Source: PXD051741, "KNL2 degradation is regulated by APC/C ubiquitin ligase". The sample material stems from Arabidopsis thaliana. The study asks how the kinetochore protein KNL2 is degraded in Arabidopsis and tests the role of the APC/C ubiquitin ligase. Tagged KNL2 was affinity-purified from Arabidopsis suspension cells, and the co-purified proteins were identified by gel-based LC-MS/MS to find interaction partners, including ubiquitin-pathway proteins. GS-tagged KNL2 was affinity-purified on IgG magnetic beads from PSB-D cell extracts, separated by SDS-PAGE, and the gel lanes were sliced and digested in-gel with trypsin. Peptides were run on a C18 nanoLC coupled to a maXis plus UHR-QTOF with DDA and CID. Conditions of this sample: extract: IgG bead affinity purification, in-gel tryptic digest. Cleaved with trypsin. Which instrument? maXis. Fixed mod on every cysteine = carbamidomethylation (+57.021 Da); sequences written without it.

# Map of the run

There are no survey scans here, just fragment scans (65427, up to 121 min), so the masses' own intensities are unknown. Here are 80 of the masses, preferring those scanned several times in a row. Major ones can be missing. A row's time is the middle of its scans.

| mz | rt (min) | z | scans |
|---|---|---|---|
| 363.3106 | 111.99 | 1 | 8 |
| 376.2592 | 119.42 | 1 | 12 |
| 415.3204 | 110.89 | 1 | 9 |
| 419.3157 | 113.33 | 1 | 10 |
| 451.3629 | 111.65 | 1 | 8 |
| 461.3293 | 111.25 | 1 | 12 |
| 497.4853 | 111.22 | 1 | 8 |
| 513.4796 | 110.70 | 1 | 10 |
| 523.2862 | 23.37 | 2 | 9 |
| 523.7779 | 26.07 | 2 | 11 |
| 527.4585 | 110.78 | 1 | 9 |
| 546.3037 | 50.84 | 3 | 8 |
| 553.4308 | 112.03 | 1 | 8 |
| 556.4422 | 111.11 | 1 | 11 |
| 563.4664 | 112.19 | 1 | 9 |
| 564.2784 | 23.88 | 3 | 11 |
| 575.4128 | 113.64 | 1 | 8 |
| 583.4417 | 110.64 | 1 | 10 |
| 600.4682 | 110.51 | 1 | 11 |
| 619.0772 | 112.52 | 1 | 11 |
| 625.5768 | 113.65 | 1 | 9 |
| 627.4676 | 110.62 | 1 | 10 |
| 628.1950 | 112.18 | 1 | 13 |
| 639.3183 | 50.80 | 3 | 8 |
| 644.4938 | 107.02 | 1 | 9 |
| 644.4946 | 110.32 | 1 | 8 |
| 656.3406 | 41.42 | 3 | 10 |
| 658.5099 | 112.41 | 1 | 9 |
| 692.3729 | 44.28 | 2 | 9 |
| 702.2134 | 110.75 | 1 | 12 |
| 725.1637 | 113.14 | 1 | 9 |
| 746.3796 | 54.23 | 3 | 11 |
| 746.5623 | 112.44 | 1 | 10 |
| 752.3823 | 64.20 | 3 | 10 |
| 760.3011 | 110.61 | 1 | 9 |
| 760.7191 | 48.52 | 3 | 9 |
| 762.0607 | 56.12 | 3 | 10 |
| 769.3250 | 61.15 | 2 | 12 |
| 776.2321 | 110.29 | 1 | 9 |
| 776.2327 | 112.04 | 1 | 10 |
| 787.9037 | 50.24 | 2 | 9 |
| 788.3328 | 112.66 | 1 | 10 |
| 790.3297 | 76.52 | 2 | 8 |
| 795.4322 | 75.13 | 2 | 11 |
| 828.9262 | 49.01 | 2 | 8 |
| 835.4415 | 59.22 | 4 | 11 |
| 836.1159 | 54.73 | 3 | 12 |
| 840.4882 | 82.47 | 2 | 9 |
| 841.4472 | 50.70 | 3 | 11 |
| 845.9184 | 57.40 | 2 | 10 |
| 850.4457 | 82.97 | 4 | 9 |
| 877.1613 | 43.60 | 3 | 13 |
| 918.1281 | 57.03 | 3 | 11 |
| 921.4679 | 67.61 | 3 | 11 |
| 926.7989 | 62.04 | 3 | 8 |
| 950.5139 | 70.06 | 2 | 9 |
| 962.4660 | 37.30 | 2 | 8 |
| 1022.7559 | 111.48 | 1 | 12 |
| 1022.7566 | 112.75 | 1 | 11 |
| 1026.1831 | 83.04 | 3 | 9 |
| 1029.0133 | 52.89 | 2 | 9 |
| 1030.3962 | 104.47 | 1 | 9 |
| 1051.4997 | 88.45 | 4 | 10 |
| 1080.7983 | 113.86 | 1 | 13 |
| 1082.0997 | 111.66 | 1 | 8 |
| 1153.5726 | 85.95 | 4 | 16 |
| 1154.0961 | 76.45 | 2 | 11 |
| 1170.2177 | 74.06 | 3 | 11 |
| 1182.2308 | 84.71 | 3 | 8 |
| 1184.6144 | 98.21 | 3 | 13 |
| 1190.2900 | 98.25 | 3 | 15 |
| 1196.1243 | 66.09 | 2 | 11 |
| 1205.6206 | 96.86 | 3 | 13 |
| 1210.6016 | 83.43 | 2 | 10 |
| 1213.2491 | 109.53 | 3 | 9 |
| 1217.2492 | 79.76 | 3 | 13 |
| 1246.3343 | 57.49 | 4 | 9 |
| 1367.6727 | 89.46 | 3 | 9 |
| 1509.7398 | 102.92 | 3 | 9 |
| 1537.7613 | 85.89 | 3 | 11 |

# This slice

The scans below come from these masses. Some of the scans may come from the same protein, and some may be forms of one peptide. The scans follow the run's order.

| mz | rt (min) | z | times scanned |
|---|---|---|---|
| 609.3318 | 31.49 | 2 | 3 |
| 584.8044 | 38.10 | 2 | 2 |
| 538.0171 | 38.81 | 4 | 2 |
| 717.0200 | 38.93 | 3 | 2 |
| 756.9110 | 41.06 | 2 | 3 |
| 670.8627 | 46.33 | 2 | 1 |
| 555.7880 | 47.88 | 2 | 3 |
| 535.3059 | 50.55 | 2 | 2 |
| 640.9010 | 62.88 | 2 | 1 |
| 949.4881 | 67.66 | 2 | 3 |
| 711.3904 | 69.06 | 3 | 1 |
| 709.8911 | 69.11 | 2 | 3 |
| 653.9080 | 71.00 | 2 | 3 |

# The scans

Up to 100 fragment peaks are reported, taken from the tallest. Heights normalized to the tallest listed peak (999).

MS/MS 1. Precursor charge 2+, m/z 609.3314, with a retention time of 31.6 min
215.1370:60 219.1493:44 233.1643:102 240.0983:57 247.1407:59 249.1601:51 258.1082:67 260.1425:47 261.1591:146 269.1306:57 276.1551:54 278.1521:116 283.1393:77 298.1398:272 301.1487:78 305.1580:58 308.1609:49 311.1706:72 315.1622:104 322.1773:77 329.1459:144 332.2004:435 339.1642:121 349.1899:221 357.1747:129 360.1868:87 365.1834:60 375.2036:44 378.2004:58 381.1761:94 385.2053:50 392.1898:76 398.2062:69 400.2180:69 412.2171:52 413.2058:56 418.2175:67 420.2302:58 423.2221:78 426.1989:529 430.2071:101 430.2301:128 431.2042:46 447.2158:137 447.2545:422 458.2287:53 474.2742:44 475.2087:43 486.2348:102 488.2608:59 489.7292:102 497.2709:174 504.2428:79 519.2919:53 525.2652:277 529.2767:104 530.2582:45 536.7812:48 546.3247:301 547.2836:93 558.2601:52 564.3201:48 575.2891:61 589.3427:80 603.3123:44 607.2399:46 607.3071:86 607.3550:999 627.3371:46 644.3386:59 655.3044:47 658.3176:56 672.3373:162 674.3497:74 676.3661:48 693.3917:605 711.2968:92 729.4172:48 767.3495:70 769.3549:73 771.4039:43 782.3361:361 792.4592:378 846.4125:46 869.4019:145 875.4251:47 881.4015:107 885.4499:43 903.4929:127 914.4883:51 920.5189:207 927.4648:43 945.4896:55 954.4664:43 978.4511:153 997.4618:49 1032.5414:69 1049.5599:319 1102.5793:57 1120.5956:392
Peak labels: y4 = 447.2545; y5 = 546.3247; y6 = 693.3917; y7 = 792.4592; y8 = 920.5189; y9 = 1049.5599; y10 = 1120.5956; b3 = 298.1398; b4 = 426.1989; b5 = 525.2652; b6 = 672.3373; b7 = 771.4039; b8 = 885.4499; y4-NH3 = 430.2301; y6-NH3 = 676.3661; y8-NH3 = 903.4929; y9-NH3 = 1032.5414; y10-H2O = 1102.5793; b6-NH3 = 655.3044; b9-H2O = 954.4664; a4 = 398.2062; a5 = 497.2709; a6 = 644.3386; int. VNS-H2O = 283.1393; int. VNS = 301.1487; int. AEQ = 329.1459; int. EQV-H2O = 339.1642; int. EQV = 357.1747; int. QVF = 375.2036; int. VNSV = 400.2180; int. QVFV = 474.2742; int. EQVF = 504.2428
Assignment: PAEQVFVNSVK
Posterior probability: 99%
Source protein: Brefeldin A-inhibited guanine nucleotide-exchange protein 5 (BIG5, F4IXW2)

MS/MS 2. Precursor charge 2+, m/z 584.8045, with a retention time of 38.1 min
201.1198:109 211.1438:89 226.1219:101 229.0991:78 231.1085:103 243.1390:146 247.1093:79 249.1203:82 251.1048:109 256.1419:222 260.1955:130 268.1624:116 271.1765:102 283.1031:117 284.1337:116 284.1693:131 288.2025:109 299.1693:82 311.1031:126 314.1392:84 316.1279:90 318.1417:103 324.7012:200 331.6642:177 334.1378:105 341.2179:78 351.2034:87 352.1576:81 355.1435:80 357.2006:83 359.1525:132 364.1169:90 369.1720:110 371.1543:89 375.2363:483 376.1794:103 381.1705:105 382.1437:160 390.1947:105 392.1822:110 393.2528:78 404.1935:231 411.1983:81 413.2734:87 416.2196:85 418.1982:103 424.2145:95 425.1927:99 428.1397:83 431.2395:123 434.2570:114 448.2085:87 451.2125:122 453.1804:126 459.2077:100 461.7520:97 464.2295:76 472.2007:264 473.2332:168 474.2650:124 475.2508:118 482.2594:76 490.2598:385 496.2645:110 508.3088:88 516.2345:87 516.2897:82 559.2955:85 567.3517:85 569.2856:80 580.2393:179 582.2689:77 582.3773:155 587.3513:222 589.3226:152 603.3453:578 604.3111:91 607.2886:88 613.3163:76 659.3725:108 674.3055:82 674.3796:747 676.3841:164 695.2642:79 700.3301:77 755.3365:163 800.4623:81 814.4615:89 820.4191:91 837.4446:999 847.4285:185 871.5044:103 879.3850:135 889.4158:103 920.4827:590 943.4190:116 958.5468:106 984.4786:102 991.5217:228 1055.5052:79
Peak labels: y2 = 288.2025; y3 = 375.2363; y4 = 490.2598; y5 = 603.3453; y6 = 674.3796; y7 = 837.4446; y8 = 984.4786; y9 = 1055.5052; y2-NH3 = 271.1765; y4-NH3 = 473.2332; y7-NH3 = 820.4191; y8-CH4SO = 920.4827; y9-CH4SO = 991.5217; b3-CH4SO = 268.1624; int. AM[+15.9949]Y = 382.1437; int. AM[+15.9949]YA = 453.1804
Assignment: IAM[+15.9949]YAIDSLR
Posterior probability: 99%
Source protein: Brefeldin A-inhibited guanine nucleotide-exchange protein 5 (BIG5, F4IXW2)

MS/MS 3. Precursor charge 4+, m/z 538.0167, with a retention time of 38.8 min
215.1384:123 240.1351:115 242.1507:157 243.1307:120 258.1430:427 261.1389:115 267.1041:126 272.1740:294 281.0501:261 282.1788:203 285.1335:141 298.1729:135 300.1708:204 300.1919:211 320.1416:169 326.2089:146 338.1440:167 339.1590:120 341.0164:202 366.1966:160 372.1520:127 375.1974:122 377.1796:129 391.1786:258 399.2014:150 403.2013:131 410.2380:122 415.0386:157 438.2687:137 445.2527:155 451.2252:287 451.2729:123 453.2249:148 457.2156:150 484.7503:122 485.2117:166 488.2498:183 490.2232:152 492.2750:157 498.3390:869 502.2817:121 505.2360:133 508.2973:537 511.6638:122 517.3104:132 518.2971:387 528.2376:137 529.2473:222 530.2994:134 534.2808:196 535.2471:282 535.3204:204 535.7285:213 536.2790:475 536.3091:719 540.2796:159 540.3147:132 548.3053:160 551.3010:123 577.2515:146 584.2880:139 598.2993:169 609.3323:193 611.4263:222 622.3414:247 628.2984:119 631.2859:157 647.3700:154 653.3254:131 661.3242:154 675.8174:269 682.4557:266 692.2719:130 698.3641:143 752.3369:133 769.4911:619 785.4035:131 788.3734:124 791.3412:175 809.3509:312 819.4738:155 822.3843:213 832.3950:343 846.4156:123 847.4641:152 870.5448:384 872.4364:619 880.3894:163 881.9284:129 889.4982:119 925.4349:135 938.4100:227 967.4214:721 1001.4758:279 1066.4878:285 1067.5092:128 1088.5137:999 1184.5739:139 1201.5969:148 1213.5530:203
Peak labels: y3 = 391.1786; y4 = 528.2376; y6 = 752.3369; y7 = 809.3509; y8 = 880.3894; y9 = 967.4214; y10 = 1066.4878; y11 = 1213.5530; y12++ = 675.8174; y15++ = 832.3950; y16++ = 881.9284; y17++ = 925.4349; b2 = 300.1708; y2-H2O = 258.1430; y7-H2O = 791.3412; a2 = 272.1740
Assignment: IWSVLAEHFVSAGSHHDEK
Posterior probability: 99%
Source protein: Brefeldin A-inhibited guanine nucleotide-exchange protein 5 (BIG5, F4IXW2)
Probably co-isolated: IVSLLSESYNPHVR, 3+, precursor 538.63. Ions: b3 = 300.1919; y4 = 508.2973; y5 = 622.3414; y6 = 785.4035; y7 = 872.4364; y8 = 1001.4758; y9 = 1088.5137; y10 = 1201.5969

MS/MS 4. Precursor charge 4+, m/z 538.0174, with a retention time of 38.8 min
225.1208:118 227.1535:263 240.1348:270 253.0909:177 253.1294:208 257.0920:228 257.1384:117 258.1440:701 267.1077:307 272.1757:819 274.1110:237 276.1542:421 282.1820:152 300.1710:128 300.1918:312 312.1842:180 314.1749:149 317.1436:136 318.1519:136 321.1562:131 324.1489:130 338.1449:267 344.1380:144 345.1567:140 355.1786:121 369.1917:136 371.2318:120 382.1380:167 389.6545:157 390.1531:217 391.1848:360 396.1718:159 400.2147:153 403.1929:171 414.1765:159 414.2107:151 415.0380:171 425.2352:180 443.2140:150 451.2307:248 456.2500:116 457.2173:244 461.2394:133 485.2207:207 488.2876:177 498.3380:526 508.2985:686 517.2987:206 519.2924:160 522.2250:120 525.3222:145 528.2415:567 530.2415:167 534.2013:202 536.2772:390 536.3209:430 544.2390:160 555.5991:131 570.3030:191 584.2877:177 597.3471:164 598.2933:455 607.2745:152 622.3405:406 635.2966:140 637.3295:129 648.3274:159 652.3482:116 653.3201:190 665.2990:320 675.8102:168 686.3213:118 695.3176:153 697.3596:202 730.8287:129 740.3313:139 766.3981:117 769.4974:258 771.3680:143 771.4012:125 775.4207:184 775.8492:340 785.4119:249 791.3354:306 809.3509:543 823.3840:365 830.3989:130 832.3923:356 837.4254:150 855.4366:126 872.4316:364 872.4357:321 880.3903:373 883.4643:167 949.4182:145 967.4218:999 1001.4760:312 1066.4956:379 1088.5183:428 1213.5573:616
Same precursor as scan 3 and at about the same time. The peaks in common include that scan's y4, y7, y8, y9, y10, y11, y12++ and y15++.
Peak labels: y2 = 276.1542; y3 = 391.1848; y4 = 528.2415; y5 = 665.2990; y7 = 809.3509; y8 = 880.3903; y9 = 967.4218; y10 = 1066.4956; y11 = 1213.5573; y11++ = 607.2745; y12++ = 675.8102; y13++ = 740.3313; y14++ = 775.8492; y15++ = 832.3923; b2 = 300.1710; y2-H2O = 258.1440; y5-H2O++ = 324.1489; y7-H2O = 791.3354; y7-H2O++ = 396.1718; y9-H2O = 949.4182; y15-H2O++ = 823.3840; b3-H2O = 369.1917; a2 = 272.1757; int. AEH = 338.1449; int. HDE = 382.1380; int. HHD = 390.1531; int. EHF = 414.1765; int. LAEH = 451.2307
Assignment: IWSVLAEHFVSAGSHHDEK
Posterior probability: 99%
Source protein: Brefeldin A-inhibited guanine nucleotide-exchange protein 5 (BIG5, F4IXW2)
Probably co-isolated: IVSLLSESYNPHVR, 3+, precursor 538.63. Ions: b3 = 300.1918; y4 = 508.2985; y5 = 622.3405; y7 = 872.4357; y8 = 1001.4760

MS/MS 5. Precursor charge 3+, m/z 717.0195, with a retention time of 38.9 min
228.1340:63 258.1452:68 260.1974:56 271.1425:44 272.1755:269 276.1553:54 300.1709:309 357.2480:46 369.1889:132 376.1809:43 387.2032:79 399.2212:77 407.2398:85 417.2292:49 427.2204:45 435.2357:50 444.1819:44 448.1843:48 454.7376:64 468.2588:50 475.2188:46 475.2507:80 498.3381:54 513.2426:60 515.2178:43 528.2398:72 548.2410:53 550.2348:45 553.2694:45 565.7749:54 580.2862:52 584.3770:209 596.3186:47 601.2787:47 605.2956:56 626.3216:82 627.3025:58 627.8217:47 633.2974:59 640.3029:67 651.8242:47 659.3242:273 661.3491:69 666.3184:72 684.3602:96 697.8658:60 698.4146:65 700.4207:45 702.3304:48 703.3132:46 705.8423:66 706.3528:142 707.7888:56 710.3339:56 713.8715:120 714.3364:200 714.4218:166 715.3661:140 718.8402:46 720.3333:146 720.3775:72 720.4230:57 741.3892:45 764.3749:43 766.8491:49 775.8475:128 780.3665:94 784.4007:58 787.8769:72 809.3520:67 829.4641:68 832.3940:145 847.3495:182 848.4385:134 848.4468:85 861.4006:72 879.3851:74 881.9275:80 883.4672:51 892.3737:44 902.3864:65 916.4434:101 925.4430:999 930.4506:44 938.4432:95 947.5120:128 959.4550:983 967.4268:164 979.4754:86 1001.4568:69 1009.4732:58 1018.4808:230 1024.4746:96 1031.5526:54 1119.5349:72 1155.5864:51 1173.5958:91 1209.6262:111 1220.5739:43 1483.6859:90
The same neutral mass as scan 3, in a different charge state and at about the same time. Shared peaks include scan 3's b2, y4, y7, y9, y15++, y16++ and y17++.
Peak labels: y2 = 276.1553; y4 = 528.2398; y7 = 809.3520; y9 = 967.4268; y14++ = 775.8475; y15++ = 832.3940; y16++ = 881.9275; y17++ = 925.4430; y18++ = 1018.4808; b2 = 300.1709; b3 = 387.2032; y2-H2O = 258.1452; y14-H2O++ = 766.8491; y17-H2O++ = 916.4434; y18-H2O++ = 1009.4732; b3-H2O = 369.1889; b4-H2O = 468.2588; b11-H2O++ = 626.3216; a2 = 272.1755; int. EHFV = 513.2426
Assignment: IWSVLAEHFVSAGSHHDEK
Posterior probability: 99%
Source protein: Brefeldin A-inhibited guanine nucleotide-exchange protein 5 (BIG5, F4IXW2)
Probably co-isolated: LPTDGTM[+15.9949]DPNILK, 2+, precursor 715.86. Ions: y2 = 260.1974; b4 = 427.2204; y5 = 584.3770; b8 = 847.3495; y10 = 1119.5349; y11 = 1220.5739

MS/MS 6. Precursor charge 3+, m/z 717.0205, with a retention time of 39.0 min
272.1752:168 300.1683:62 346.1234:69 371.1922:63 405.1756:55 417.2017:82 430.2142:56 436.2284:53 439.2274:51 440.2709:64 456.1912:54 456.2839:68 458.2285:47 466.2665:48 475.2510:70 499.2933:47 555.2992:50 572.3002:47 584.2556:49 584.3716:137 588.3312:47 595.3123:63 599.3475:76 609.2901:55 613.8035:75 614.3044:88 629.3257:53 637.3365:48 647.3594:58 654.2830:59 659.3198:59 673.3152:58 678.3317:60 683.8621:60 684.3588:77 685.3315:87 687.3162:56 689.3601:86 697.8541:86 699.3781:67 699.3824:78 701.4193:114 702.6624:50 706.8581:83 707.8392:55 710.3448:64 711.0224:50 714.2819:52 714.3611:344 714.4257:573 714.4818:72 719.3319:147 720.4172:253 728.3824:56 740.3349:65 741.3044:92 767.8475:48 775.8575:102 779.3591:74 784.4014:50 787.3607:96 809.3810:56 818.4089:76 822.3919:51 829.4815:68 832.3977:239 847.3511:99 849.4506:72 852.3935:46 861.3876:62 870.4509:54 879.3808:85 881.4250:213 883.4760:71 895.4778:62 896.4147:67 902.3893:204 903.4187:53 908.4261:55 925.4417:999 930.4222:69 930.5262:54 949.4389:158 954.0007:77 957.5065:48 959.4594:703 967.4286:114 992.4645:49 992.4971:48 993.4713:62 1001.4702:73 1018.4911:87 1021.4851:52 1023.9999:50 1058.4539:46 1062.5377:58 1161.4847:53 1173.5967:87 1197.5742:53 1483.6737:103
Same neutral mass as scan 4, in a different charge state and at about the same time. Recurring here: scan 4's b2, y9, y13++, y14++ and y15++.
Peak labels: y7++ = 405.1756; y9 = 967.4286; y13++ = 740.3349; y14++ = 775.8575; y15++ = 832.3977; y17++ = 925.4417; y18++ = 1018.4911; b2 = 300.1683; b5 = 599.3475; b13++ = 699.3781; a2 = 272.1752; prec-H2O+++ = 711.0224
Assignment: IWSVLAEHFVSAGSHHDEK
Posterior probability: 90%
Source protein: Brefeldin A-inhibited guanine nucleotide-exchange protein 5 (BIG5, F4IXW2)

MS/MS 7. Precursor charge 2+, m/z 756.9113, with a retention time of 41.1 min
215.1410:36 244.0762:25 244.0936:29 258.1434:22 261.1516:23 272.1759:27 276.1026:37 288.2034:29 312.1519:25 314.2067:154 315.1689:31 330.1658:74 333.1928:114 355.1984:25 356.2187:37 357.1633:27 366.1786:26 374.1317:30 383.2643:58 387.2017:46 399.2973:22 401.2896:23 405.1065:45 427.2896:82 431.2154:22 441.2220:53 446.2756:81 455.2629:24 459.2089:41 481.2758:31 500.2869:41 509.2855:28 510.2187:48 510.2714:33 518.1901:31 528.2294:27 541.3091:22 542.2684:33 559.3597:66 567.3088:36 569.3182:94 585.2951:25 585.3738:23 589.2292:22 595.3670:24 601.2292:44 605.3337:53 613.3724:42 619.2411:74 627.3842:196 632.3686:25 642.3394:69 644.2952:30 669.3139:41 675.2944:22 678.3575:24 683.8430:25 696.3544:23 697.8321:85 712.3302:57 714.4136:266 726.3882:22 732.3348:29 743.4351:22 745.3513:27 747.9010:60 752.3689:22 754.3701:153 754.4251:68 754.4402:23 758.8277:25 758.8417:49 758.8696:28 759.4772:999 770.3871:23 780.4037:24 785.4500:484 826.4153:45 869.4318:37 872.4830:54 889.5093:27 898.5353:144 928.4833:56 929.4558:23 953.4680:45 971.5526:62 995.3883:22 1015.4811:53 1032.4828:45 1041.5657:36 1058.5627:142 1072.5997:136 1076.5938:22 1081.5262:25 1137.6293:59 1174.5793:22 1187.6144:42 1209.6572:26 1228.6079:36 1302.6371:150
Peak labels: y2 = 288.2034; y3 = 401.2896; y6 = 743.4351; y7 = 872.4830; y8 = 971.5526; y9 = 1072.5997; y10 = 1209.6572; y10++ = 605.3337; b4 = 441.2220; b5 = 542.2684; b7 = 770.3871; b7-H2O = 752.3689; prec-H2O++ = 747.9010
Assignment: GVFHTVEQVDIIR
Posterior probability: 80%
Lower-ranked matches: something else 20%
Source protein: Brefeldin A-inhibited guanine nucleotide-exchange protein 5 (BIG5, F4IXW2), if the peptide is right

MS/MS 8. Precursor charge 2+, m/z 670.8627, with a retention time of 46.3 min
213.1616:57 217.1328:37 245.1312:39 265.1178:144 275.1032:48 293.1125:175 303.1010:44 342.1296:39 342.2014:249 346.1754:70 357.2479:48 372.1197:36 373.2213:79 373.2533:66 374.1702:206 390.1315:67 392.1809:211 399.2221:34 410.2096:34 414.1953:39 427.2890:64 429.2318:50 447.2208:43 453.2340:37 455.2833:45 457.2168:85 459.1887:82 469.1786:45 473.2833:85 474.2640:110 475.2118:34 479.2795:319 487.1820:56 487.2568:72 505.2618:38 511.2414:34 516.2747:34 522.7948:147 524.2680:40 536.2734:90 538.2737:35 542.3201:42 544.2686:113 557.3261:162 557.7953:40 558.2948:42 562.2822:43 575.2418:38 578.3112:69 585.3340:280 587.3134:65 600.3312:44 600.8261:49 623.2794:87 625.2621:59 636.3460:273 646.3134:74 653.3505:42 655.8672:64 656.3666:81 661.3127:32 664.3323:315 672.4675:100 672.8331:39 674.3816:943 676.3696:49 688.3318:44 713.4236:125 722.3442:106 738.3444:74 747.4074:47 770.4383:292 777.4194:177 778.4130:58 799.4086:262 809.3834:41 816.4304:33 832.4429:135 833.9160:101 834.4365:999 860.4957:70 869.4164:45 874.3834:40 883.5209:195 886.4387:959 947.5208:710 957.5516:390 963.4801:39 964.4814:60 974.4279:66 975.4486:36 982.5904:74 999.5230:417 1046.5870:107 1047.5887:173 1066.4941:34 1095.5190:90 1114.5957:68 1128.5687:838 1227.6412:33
Peak labels: y4 = 473.2833; y5 = 636.3460; y6 = 799.4086; y7 = 886.4387; y8 = 999.5230; y9 = 1128.5687; y10 = 1227.6412; b2 = 213.1616; b3 = 342.2014; b4 = 455.2833; b5 = 542.3201; y7-NH3 = 869.4164; b8-H2O = 964.4814; a4 = 427.2890; int. VEIS = 429.2318
Assignment: LVEISYYNIAR
Posterior probability: 99%
Source protein: Brefeldin A-inhibited guanine nucleotide-exchange protein 5 (BIG5, F4IXW2)
Probably co-isolated: EYVLGLQM[+15.9949]ELK, 2+, precursor 669.85. Ions: b2 = 293.1125; b3 = 392.1809; b4 = 505.2618; y4 = 536.2734; y5 = 664.3323; y6 = 777.4194; y7 = 834.4365; y8 = 947.5208; y9 = 1046.5870

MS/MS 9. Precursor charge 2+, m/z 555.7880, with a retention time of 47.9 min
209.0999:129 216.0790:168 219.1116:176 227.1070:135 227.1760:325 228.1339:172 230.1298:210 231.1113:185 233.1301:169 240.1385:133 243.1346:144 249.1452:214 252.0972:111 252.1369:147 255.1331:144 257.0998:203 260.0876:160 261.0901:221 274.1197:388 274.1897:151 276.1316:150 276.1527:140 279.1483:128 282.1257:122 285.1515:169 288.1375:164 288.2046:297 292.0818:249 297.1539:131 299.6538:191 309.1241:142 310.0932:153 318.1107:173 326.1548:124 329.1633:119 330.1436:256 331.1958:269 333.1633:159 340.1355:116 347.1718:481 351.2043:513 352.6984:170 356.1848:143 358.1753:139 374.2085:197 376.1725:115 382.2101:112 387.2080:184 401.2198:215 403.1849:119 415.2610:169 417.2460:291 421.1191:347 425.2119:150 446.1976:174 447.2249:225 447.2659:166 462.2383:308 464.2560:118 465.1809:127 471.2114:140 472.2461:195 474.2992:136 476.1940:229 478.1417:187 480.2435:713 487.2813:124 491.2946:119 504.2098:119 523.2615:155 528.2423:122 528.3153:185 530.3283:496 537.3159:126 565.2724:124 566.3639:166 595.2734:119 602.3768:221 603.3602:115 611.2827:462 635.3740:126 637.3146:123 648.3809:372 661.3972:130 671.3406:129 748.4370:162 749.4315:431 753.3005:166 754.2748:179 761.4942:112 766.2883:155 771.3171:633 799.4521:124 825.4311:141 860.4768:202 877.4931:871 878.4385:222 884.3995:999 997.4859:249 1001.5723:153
Peak labels: y3 = 351.2043; y4 = 480.2435; y5 = 611.2827; y6 = 771.3171; y7 = 884.3995; y8 = 997.4859; b2 = 227.1760; y4-H2O = 462.2383; y6-H2O = 753.3005; int. MEG = 318.1107; int. LLC = 387.2080; int. CME = 421.1191; int. MEGF = 465.1809; int. CMEG = 478.1417
Assignment: ILLCMEGFK
Posterior probability: 99%
Source protein: Brefeldin A-inhibited guanine nucleotide-exchange protein 5 (BIG5, F4IXW2)

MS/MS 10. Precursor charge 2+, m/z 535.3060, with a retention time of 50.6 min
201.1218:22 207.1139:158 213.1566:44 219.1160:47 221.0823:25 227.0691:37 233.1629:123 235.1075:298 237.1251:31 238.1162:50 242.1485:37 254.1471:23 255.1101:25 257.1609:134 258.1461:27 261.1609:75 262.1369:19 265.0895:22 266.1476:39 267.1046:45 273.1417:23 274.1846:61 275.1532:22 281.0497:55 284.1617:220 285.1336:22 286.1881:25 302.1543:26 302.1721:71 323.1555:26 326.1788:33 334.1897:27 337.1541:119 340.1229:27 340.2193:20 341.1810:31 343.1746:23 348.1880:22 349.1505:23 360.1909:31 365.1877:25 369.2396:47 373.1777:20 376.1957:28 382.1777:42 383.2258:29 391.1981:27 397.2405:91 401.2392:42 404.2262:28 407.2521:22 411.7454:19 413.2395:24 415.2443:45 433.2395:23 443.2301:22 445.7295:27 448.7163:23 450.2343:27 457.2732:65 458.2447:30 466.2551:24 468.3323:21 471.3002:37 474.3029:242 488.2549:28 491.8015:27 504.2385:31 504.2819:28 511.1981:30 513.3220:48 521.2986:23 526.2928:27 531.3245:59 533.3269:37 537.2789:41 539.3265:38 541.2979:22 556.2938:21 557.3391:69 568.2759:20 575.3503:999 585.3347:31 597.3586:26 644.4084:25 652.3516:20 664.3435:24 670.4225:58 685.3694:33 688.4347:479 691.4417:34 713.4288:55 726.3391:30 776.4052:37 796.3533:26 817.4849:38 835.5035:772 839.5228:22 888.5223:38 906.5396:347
Peak labels: y2 = 274.1846; y4 = 474.3029; y5 = 575.3503; y6 = 688.4347; y7 = 835.5035; y8 = 906.5396; b2 = 235.1075; b3 = 382.1777; y2-NH3 = 257.1609; y4-NH3 = 457.2732; y5-H2O = 557.3391; y6-H2O = 670.4225; y7-H2O = 817.4849; y8-H2O = 888.5223; a2 = 207.1139; int. SL = 201.1218; int. FL-CO = 233.1629; int. FL = 261.1609; int. LTS-H2O = 284.1617; int. LTS = 302.1721; int. TSLV = 401.2392
Assignment: YAFLTSLVR
Posterior probability: 99%
Source protein: Brefeldin A-inhibited guanine nucleotide-exchange protein 5 (BIG5, F4IXW2)

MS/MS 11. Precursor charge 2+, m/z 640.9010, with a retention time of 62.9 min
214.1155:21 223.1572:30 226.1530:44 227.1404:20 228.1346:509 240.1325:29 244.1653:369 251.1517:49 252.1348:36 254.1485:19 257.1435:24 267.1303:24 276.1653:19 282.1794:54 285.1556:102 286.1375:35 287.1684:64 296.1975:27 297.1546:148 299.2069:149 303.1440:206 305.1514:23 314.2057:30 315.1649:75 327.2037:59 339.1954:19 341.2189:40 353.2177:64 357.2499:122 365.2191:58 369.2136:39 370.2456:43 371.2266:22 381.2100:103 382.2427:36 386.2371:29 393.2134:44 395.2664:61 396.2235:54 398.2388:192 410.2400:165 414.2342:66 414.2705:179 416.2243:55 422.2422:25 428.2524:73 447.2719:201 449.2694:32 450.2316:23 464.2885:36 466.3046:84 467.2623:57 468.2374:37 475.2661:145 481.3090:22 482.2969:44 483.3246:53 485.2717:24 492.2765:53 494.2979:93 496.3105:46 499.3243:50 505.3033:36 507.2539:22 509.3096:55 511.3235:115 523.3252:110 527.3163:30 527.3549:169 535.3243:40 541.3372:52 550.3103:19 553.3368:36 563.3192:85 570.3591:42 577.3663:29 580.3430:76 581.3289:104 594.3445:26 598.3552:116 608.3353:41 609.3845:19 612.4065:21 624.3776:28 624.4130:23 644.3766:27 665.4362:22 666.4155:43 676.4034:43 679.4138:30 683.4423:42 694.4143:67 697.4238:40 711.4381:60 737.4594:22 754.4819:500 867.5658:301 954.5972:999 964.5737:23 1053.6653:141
Peak labels: y2 = 244.1653; y3 = 357.2499; y4 = 414.2705; y5 = 527.3549; y7 = 754.4819; y8 = 867.5658; y9 = 954.5972; y10 = 1053.6653; b3 = 228.1346; b4 = 327.2037; b5 = 414.2342; b6 = 527.3163; y2-H2O = 226.1530; y2-NH3 = 227.1404; y7-NH3 = 737.4594; b5-H2O = 396.2235; b6-H2O = 509.3096; a4 = 299.2069; a5 = 386.2371; a6 = 499.3243; int. NLG = 285.1556; int. SIL-H2O = 296.1975; int. SIL = 314.2057; int. ILN = 341.2189; int. LNLG = 398.2388; int. SILN = 428.2524
Assignment: GGLVSILNLGLPK
Posterior probability: 99%
Source protein: Brefeldin A-inhibited guanine nucleotide-exchange protein 5 (BIG5, F4IXW2)

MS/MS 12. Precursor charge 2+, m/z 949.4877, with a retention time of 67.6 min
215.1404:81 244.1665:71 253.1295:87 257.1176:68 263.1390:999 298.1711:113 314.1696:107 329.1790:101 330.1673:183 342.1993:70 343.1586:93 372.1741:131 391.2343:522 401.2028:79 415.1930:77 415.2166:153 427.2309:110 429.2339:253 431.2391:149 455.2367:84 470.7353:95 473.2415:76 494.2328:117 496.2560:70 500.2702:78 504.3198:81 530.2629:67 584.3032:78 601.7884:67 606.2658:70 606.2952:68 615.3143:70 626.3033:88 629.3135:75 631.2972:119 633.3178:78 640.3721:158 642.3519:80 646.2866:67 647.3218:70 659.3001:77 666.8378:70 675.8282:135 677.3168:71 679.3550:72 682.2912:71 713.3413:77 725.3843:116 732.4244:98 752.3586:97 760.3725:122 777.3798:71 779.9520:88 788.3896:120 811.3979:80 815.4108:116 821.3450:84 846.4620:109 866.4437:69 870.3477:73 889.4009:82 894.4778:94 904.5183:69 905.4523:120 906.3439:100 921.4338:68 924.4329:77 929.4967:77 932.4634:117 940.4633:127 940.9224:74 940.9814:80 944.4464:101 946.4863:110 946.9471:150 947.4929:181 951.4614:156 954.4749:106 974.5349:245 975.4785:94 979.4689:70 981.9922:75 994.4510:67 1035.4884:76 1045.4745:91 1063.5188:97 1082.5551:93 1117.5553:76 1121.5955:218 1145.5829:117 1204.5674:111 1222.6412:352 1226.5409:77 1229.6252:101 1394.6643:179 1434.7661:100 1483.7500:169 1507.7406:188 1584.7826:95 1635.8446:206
Peak labels: y2 = 263.1390; y3 = 391.2343; y4 = 504.3198; y6 = 732.4244; y7 = 846.4620; y8 = 974.5349; y9 = 1121.5955; y10 = 1222.6412; y12 = 1483.7500; y13 = 1584.7826; b3 = 314.1696; b4 = 415.2166; b7 = 777.3798; b8 = 924.4329; b12 = 1394.6643; b13 = 1507.7406; b14 = 1635.8446; y15-NH3++ = 905.4523; b6-NH3 = 659.3001; b9-NH3 = 1035.4884; prec-NH3++ = 940.9814; int. LTN = 329.1790; int. DIL = 342.1993; int. NDI = 343.1586
Assignment: AELTNFTFQNDILKPF
Posterior probability: 99%
Source protein: Brefeldin A-inhibited guanine nucleotide-exchange protein 5 (BIG5, F4IXW2)

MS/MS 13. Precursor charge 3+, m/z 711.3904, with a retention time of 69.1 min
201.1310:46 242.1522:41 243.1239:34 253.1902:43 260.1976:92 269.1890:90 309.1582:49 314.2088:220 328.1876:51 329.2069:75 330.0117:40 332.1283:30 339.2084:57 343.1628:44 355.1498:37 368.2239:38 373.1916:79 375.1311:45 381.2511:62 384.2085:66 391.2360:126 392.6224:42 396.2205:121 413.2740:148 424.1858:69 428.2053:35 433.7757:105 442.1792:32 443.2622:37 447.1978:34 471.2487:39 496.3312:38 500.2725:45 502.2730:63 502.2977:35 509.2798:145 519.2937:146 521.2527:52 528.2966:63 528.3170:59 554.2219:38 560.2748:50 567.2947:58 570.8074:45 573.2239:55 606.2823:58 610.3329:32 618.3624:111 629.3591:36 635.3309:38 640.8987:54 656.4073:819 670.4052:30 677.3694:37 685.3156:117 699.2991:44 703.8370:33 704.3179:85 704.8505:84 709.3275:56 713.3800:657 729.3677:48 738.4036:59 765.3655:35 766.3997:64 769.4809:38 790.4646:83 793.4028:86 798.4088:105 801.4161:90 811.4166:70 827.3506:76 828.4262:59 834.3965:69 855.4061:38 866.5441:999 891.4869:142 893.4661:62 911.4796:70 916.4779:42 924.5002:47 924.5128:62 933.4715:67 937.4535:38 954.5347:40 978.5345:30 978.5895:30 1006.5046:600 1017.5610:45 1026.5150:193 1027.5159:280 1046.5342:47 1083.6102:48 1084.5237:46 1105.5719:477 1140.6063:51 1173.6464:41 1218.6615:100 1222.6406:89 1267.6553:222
Peak labels: y2 = 260.1976; y3 = 391.2360; y4 = 519.2937; y5 = 618.3624; y7 = 891.4869; y8 = 1006.5046; y9 = 1105.5719; y10 = 1218.6615; b7 = 801.4161; y4-NH3 = 502.2730
Assignment: QSQTIRSLIVDCIVQMIK
Posterior probability: 99%
Source protein: Brefeldin A-inhibited guanine nucleotide-exchange protein 5 (BIG5, F4IXW2)

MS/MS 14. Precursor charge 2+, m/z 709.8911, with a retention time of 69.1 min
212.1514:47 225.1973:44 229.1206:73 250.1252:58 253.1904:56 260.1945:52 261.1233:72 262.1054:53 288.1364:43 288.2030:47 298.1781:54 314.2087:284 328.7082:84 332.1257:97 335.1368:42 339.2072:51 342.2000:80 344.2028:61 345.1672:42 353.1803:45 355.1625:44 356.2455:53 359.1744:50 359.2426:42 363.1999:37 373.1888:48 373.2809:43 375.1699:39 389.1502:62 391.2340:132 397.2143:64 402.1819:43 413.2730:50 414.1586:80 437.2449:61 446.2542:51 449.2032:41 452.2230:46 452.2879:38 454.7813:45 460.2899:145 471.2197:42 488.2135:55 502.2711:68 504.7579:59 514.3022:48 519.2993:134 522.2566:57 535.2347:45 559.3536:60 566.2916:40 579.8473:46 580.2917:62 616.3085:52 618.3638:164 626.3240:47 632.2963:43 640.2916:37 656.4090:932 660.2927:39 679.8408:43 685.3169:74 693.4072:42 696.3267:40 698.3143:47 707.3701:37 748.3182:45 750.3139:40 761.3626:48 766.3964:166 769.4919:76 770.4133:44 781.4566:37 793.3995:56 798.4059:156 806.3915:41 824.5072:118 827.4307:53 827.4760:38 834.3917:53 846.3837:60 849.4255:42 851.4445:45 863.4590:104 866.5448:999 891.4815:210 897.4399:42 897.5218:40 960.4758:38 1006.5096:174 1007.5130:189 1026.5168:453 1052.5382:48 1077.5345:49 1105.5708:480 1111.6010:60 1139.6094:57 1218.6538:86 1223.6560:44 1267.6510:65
Compared with scan 13, this peptide measures about 713.38 Da lighter. Shared peaks include scan 13's y2, y3, y4, y5, y7, y8, y9 and y10.
Peak labels: y2 = 260.1945; y3 = 391.2340; y4 = 519.2993; y5 = 618.3638; y7 = 891.4815; y8 = 1006.5096; y9 = 1105.5708; y10 = 1218.6538; b3 = 314.2087; b4 = 413.2730; y4-NH3 = 502.2711; int. VQM = 359.1744; int. CIV = 373.1888; int. DCI = 389.1502; int. IVDC = 488.2135; y8 M+1 = 1007.5130
Assignment: SLIVDCIVQMIK
Posterior probability: 99%
Source protein: Brefeldin A-inhibited guanine nucleotide-exchange protein 5 (BIG5, F4IXW2)

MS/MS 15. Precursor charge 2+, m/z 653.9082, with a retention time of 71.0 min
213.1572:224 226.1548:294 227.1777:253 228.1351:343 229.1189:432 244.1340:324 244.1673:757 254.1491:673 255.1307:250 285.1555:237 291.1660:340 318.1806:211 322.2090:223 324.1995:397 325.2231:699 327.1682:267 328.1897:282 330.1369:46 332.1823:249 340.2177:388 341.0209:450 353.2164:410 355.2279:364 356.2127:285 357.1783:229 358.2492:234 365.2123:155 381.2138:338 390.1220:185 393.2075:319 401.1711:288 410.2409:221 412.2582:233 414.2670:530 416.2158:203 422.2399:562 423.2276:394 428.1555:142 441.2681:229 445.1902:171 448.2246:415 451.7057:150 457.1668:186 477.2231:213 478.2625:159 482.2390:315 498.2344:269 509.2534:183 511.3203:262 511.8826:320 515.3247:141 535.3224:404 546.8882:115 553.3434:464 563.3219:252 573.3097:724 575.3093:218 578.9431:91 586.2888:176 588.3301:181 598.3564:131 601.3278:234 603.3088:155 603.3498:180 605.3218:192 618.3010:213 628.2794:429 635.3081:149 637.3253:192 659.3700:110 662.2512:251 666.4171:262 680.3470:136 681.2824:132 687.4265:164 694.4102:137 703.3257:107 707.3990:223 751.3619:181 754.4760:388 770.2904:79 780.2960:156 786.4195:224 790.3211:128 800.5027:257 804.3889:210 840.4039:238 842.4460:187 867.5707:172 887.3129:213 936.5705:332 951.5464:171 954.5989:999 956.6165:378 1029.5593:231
Relative to scan 11, this peptide measures about 26.01 Da heavier. Shared peaks include that scan's y2, y4, y7, y8 and y9. Moved by the same mass: scan 11's b3 to 254.1491, b4 to 353.2164, b6 to 553.3434.
Peak labels: y2 = 244.1673; y4 = 414.2670; y7 = 754.4760; y8 = 867.5707; y9 = 954.5989; b3 = 254.1491; b4 = 353.2164; b6 = 553.3434; b7 = 666.4171; y3-NH3 = 340.2177; y9-H2O = 936.5705; b5-H2O = 422.2399; b6-H2O = 535.3224; a3 = 226.1548; a4 = 325.2231; int. NLG = 285.1555
Assignment: [+26.0157]-GGLVSILNLGLPK
Posterior probability: 85%
Lower-ranked matches: something else 15%
Source protein: Brefeldin A-inhibited guanine nucleotide-exchange protein 5 (BIG5, F4IXW2)

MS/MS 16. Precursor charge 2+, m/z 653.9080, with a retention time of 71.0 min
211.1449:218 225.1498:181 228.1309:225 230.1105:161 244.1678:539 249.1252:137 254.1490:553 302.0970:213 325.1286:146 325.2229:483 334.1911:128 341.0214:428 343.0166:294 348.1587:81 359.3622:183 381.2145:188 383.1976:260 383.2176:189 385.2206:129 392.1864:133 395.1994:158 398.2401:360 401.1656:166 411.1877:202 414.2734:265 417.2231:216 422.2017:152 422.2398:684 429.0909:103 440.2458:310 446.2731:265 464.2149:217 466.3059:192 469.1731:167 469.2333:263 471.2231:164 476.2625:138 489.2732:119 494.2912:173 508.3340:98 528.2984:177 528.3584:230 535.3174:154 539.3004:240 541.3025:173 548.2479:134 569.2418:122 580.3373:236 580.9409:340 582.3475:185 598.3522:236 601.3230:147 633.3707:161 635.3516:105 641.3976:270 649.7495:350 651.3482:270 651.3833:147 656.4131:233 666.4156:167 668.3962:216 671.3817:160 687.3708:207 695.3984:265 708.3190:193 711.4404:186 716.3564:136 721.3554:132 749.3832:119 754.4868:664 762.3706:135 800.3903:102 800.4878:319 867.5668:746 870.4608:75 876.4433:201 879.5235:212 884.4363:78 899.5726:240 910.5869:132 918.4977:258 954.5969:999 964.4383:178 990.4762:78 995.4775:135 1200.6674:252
The same precursor as scan 15 and at about the same time. Recurring here: scan 15's b3, b7, y2, y4, y7, y8 and y9.
Peak labels: y2 = 244.1678; y4 = 414.2734; y6 = 641.3976; y7 = 754.4868; y8 = 867.5668; y9 = 954.5969; b3 = 254.1490; b5 = 440.2458; b7 = 666.4156; b5-H2O = 422.2398; b6-H2O = 535.3174; int. LNLG = 398.2401
Assignment: [+26.0157]-GGLVSILNLGLPK
Posterior probability: 85%
Lower-ranked matches: something else 15%
Source protein: Brefeldin A-inhibited guanine nucleotide-exchange protein 5 (BIG5, F4IXW2)

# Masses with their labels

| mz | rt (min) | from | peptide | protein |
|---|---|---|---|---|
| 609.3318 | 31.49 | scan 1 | PAEQVFVNSVK | BIG5 |
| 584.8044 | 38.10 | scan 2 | IAM[+15.9949]YAIDSLR | BIG5 |
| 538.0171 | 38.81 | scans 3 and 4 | IWSVLAEHFVSAGSHHDEK | BIG5 |
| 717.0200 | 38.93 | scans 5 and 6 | IWSVLAEHFVSAGSHHDEK | BIG5 |
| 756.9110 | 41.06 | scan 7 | GVFHTVEQVDIIR (uncertain) | BIG5, if the peptide is right |
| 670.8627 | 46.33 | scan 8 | LVEISYYNIAR | BIG5 |
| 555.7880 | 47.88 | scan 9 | ILLCMEGFK | BIG5 |
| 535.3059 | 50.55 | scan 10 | YAFLTSLVR | BIG5 |
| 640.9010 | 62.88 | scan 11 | GGLVSILNLGLPK | BIG5 |
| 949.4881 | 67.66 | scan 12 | AELTNFTFQNDILKPF | BIG5 |
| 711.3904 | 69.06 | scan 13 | QSQTIRSLIVDCIVQMIK | BIG5 |
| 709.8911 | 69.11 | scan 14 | SLIVDCIVQMIK | BIG5 |
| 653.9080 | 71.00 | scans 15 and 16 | [+26.0157]-GGLVSILNLGLPK | BIG5 |

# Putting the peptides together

- Scans 1, 2, 3, 4, 5, 6, 8, 9, 10, 11, 12, 13, 14, 15 and 16: 10 peptides of Brefeldin A-inhibited guanine nucleotide-exchange protein 5 (BIG5, F4IXW2). These scans cover residues 783-795, 864-872, 888-896, 978-988, 1022-1032, 1040-1068, 1078-1093 and 1101-1118 of its 1739 residues. Scan 7 may belong here too.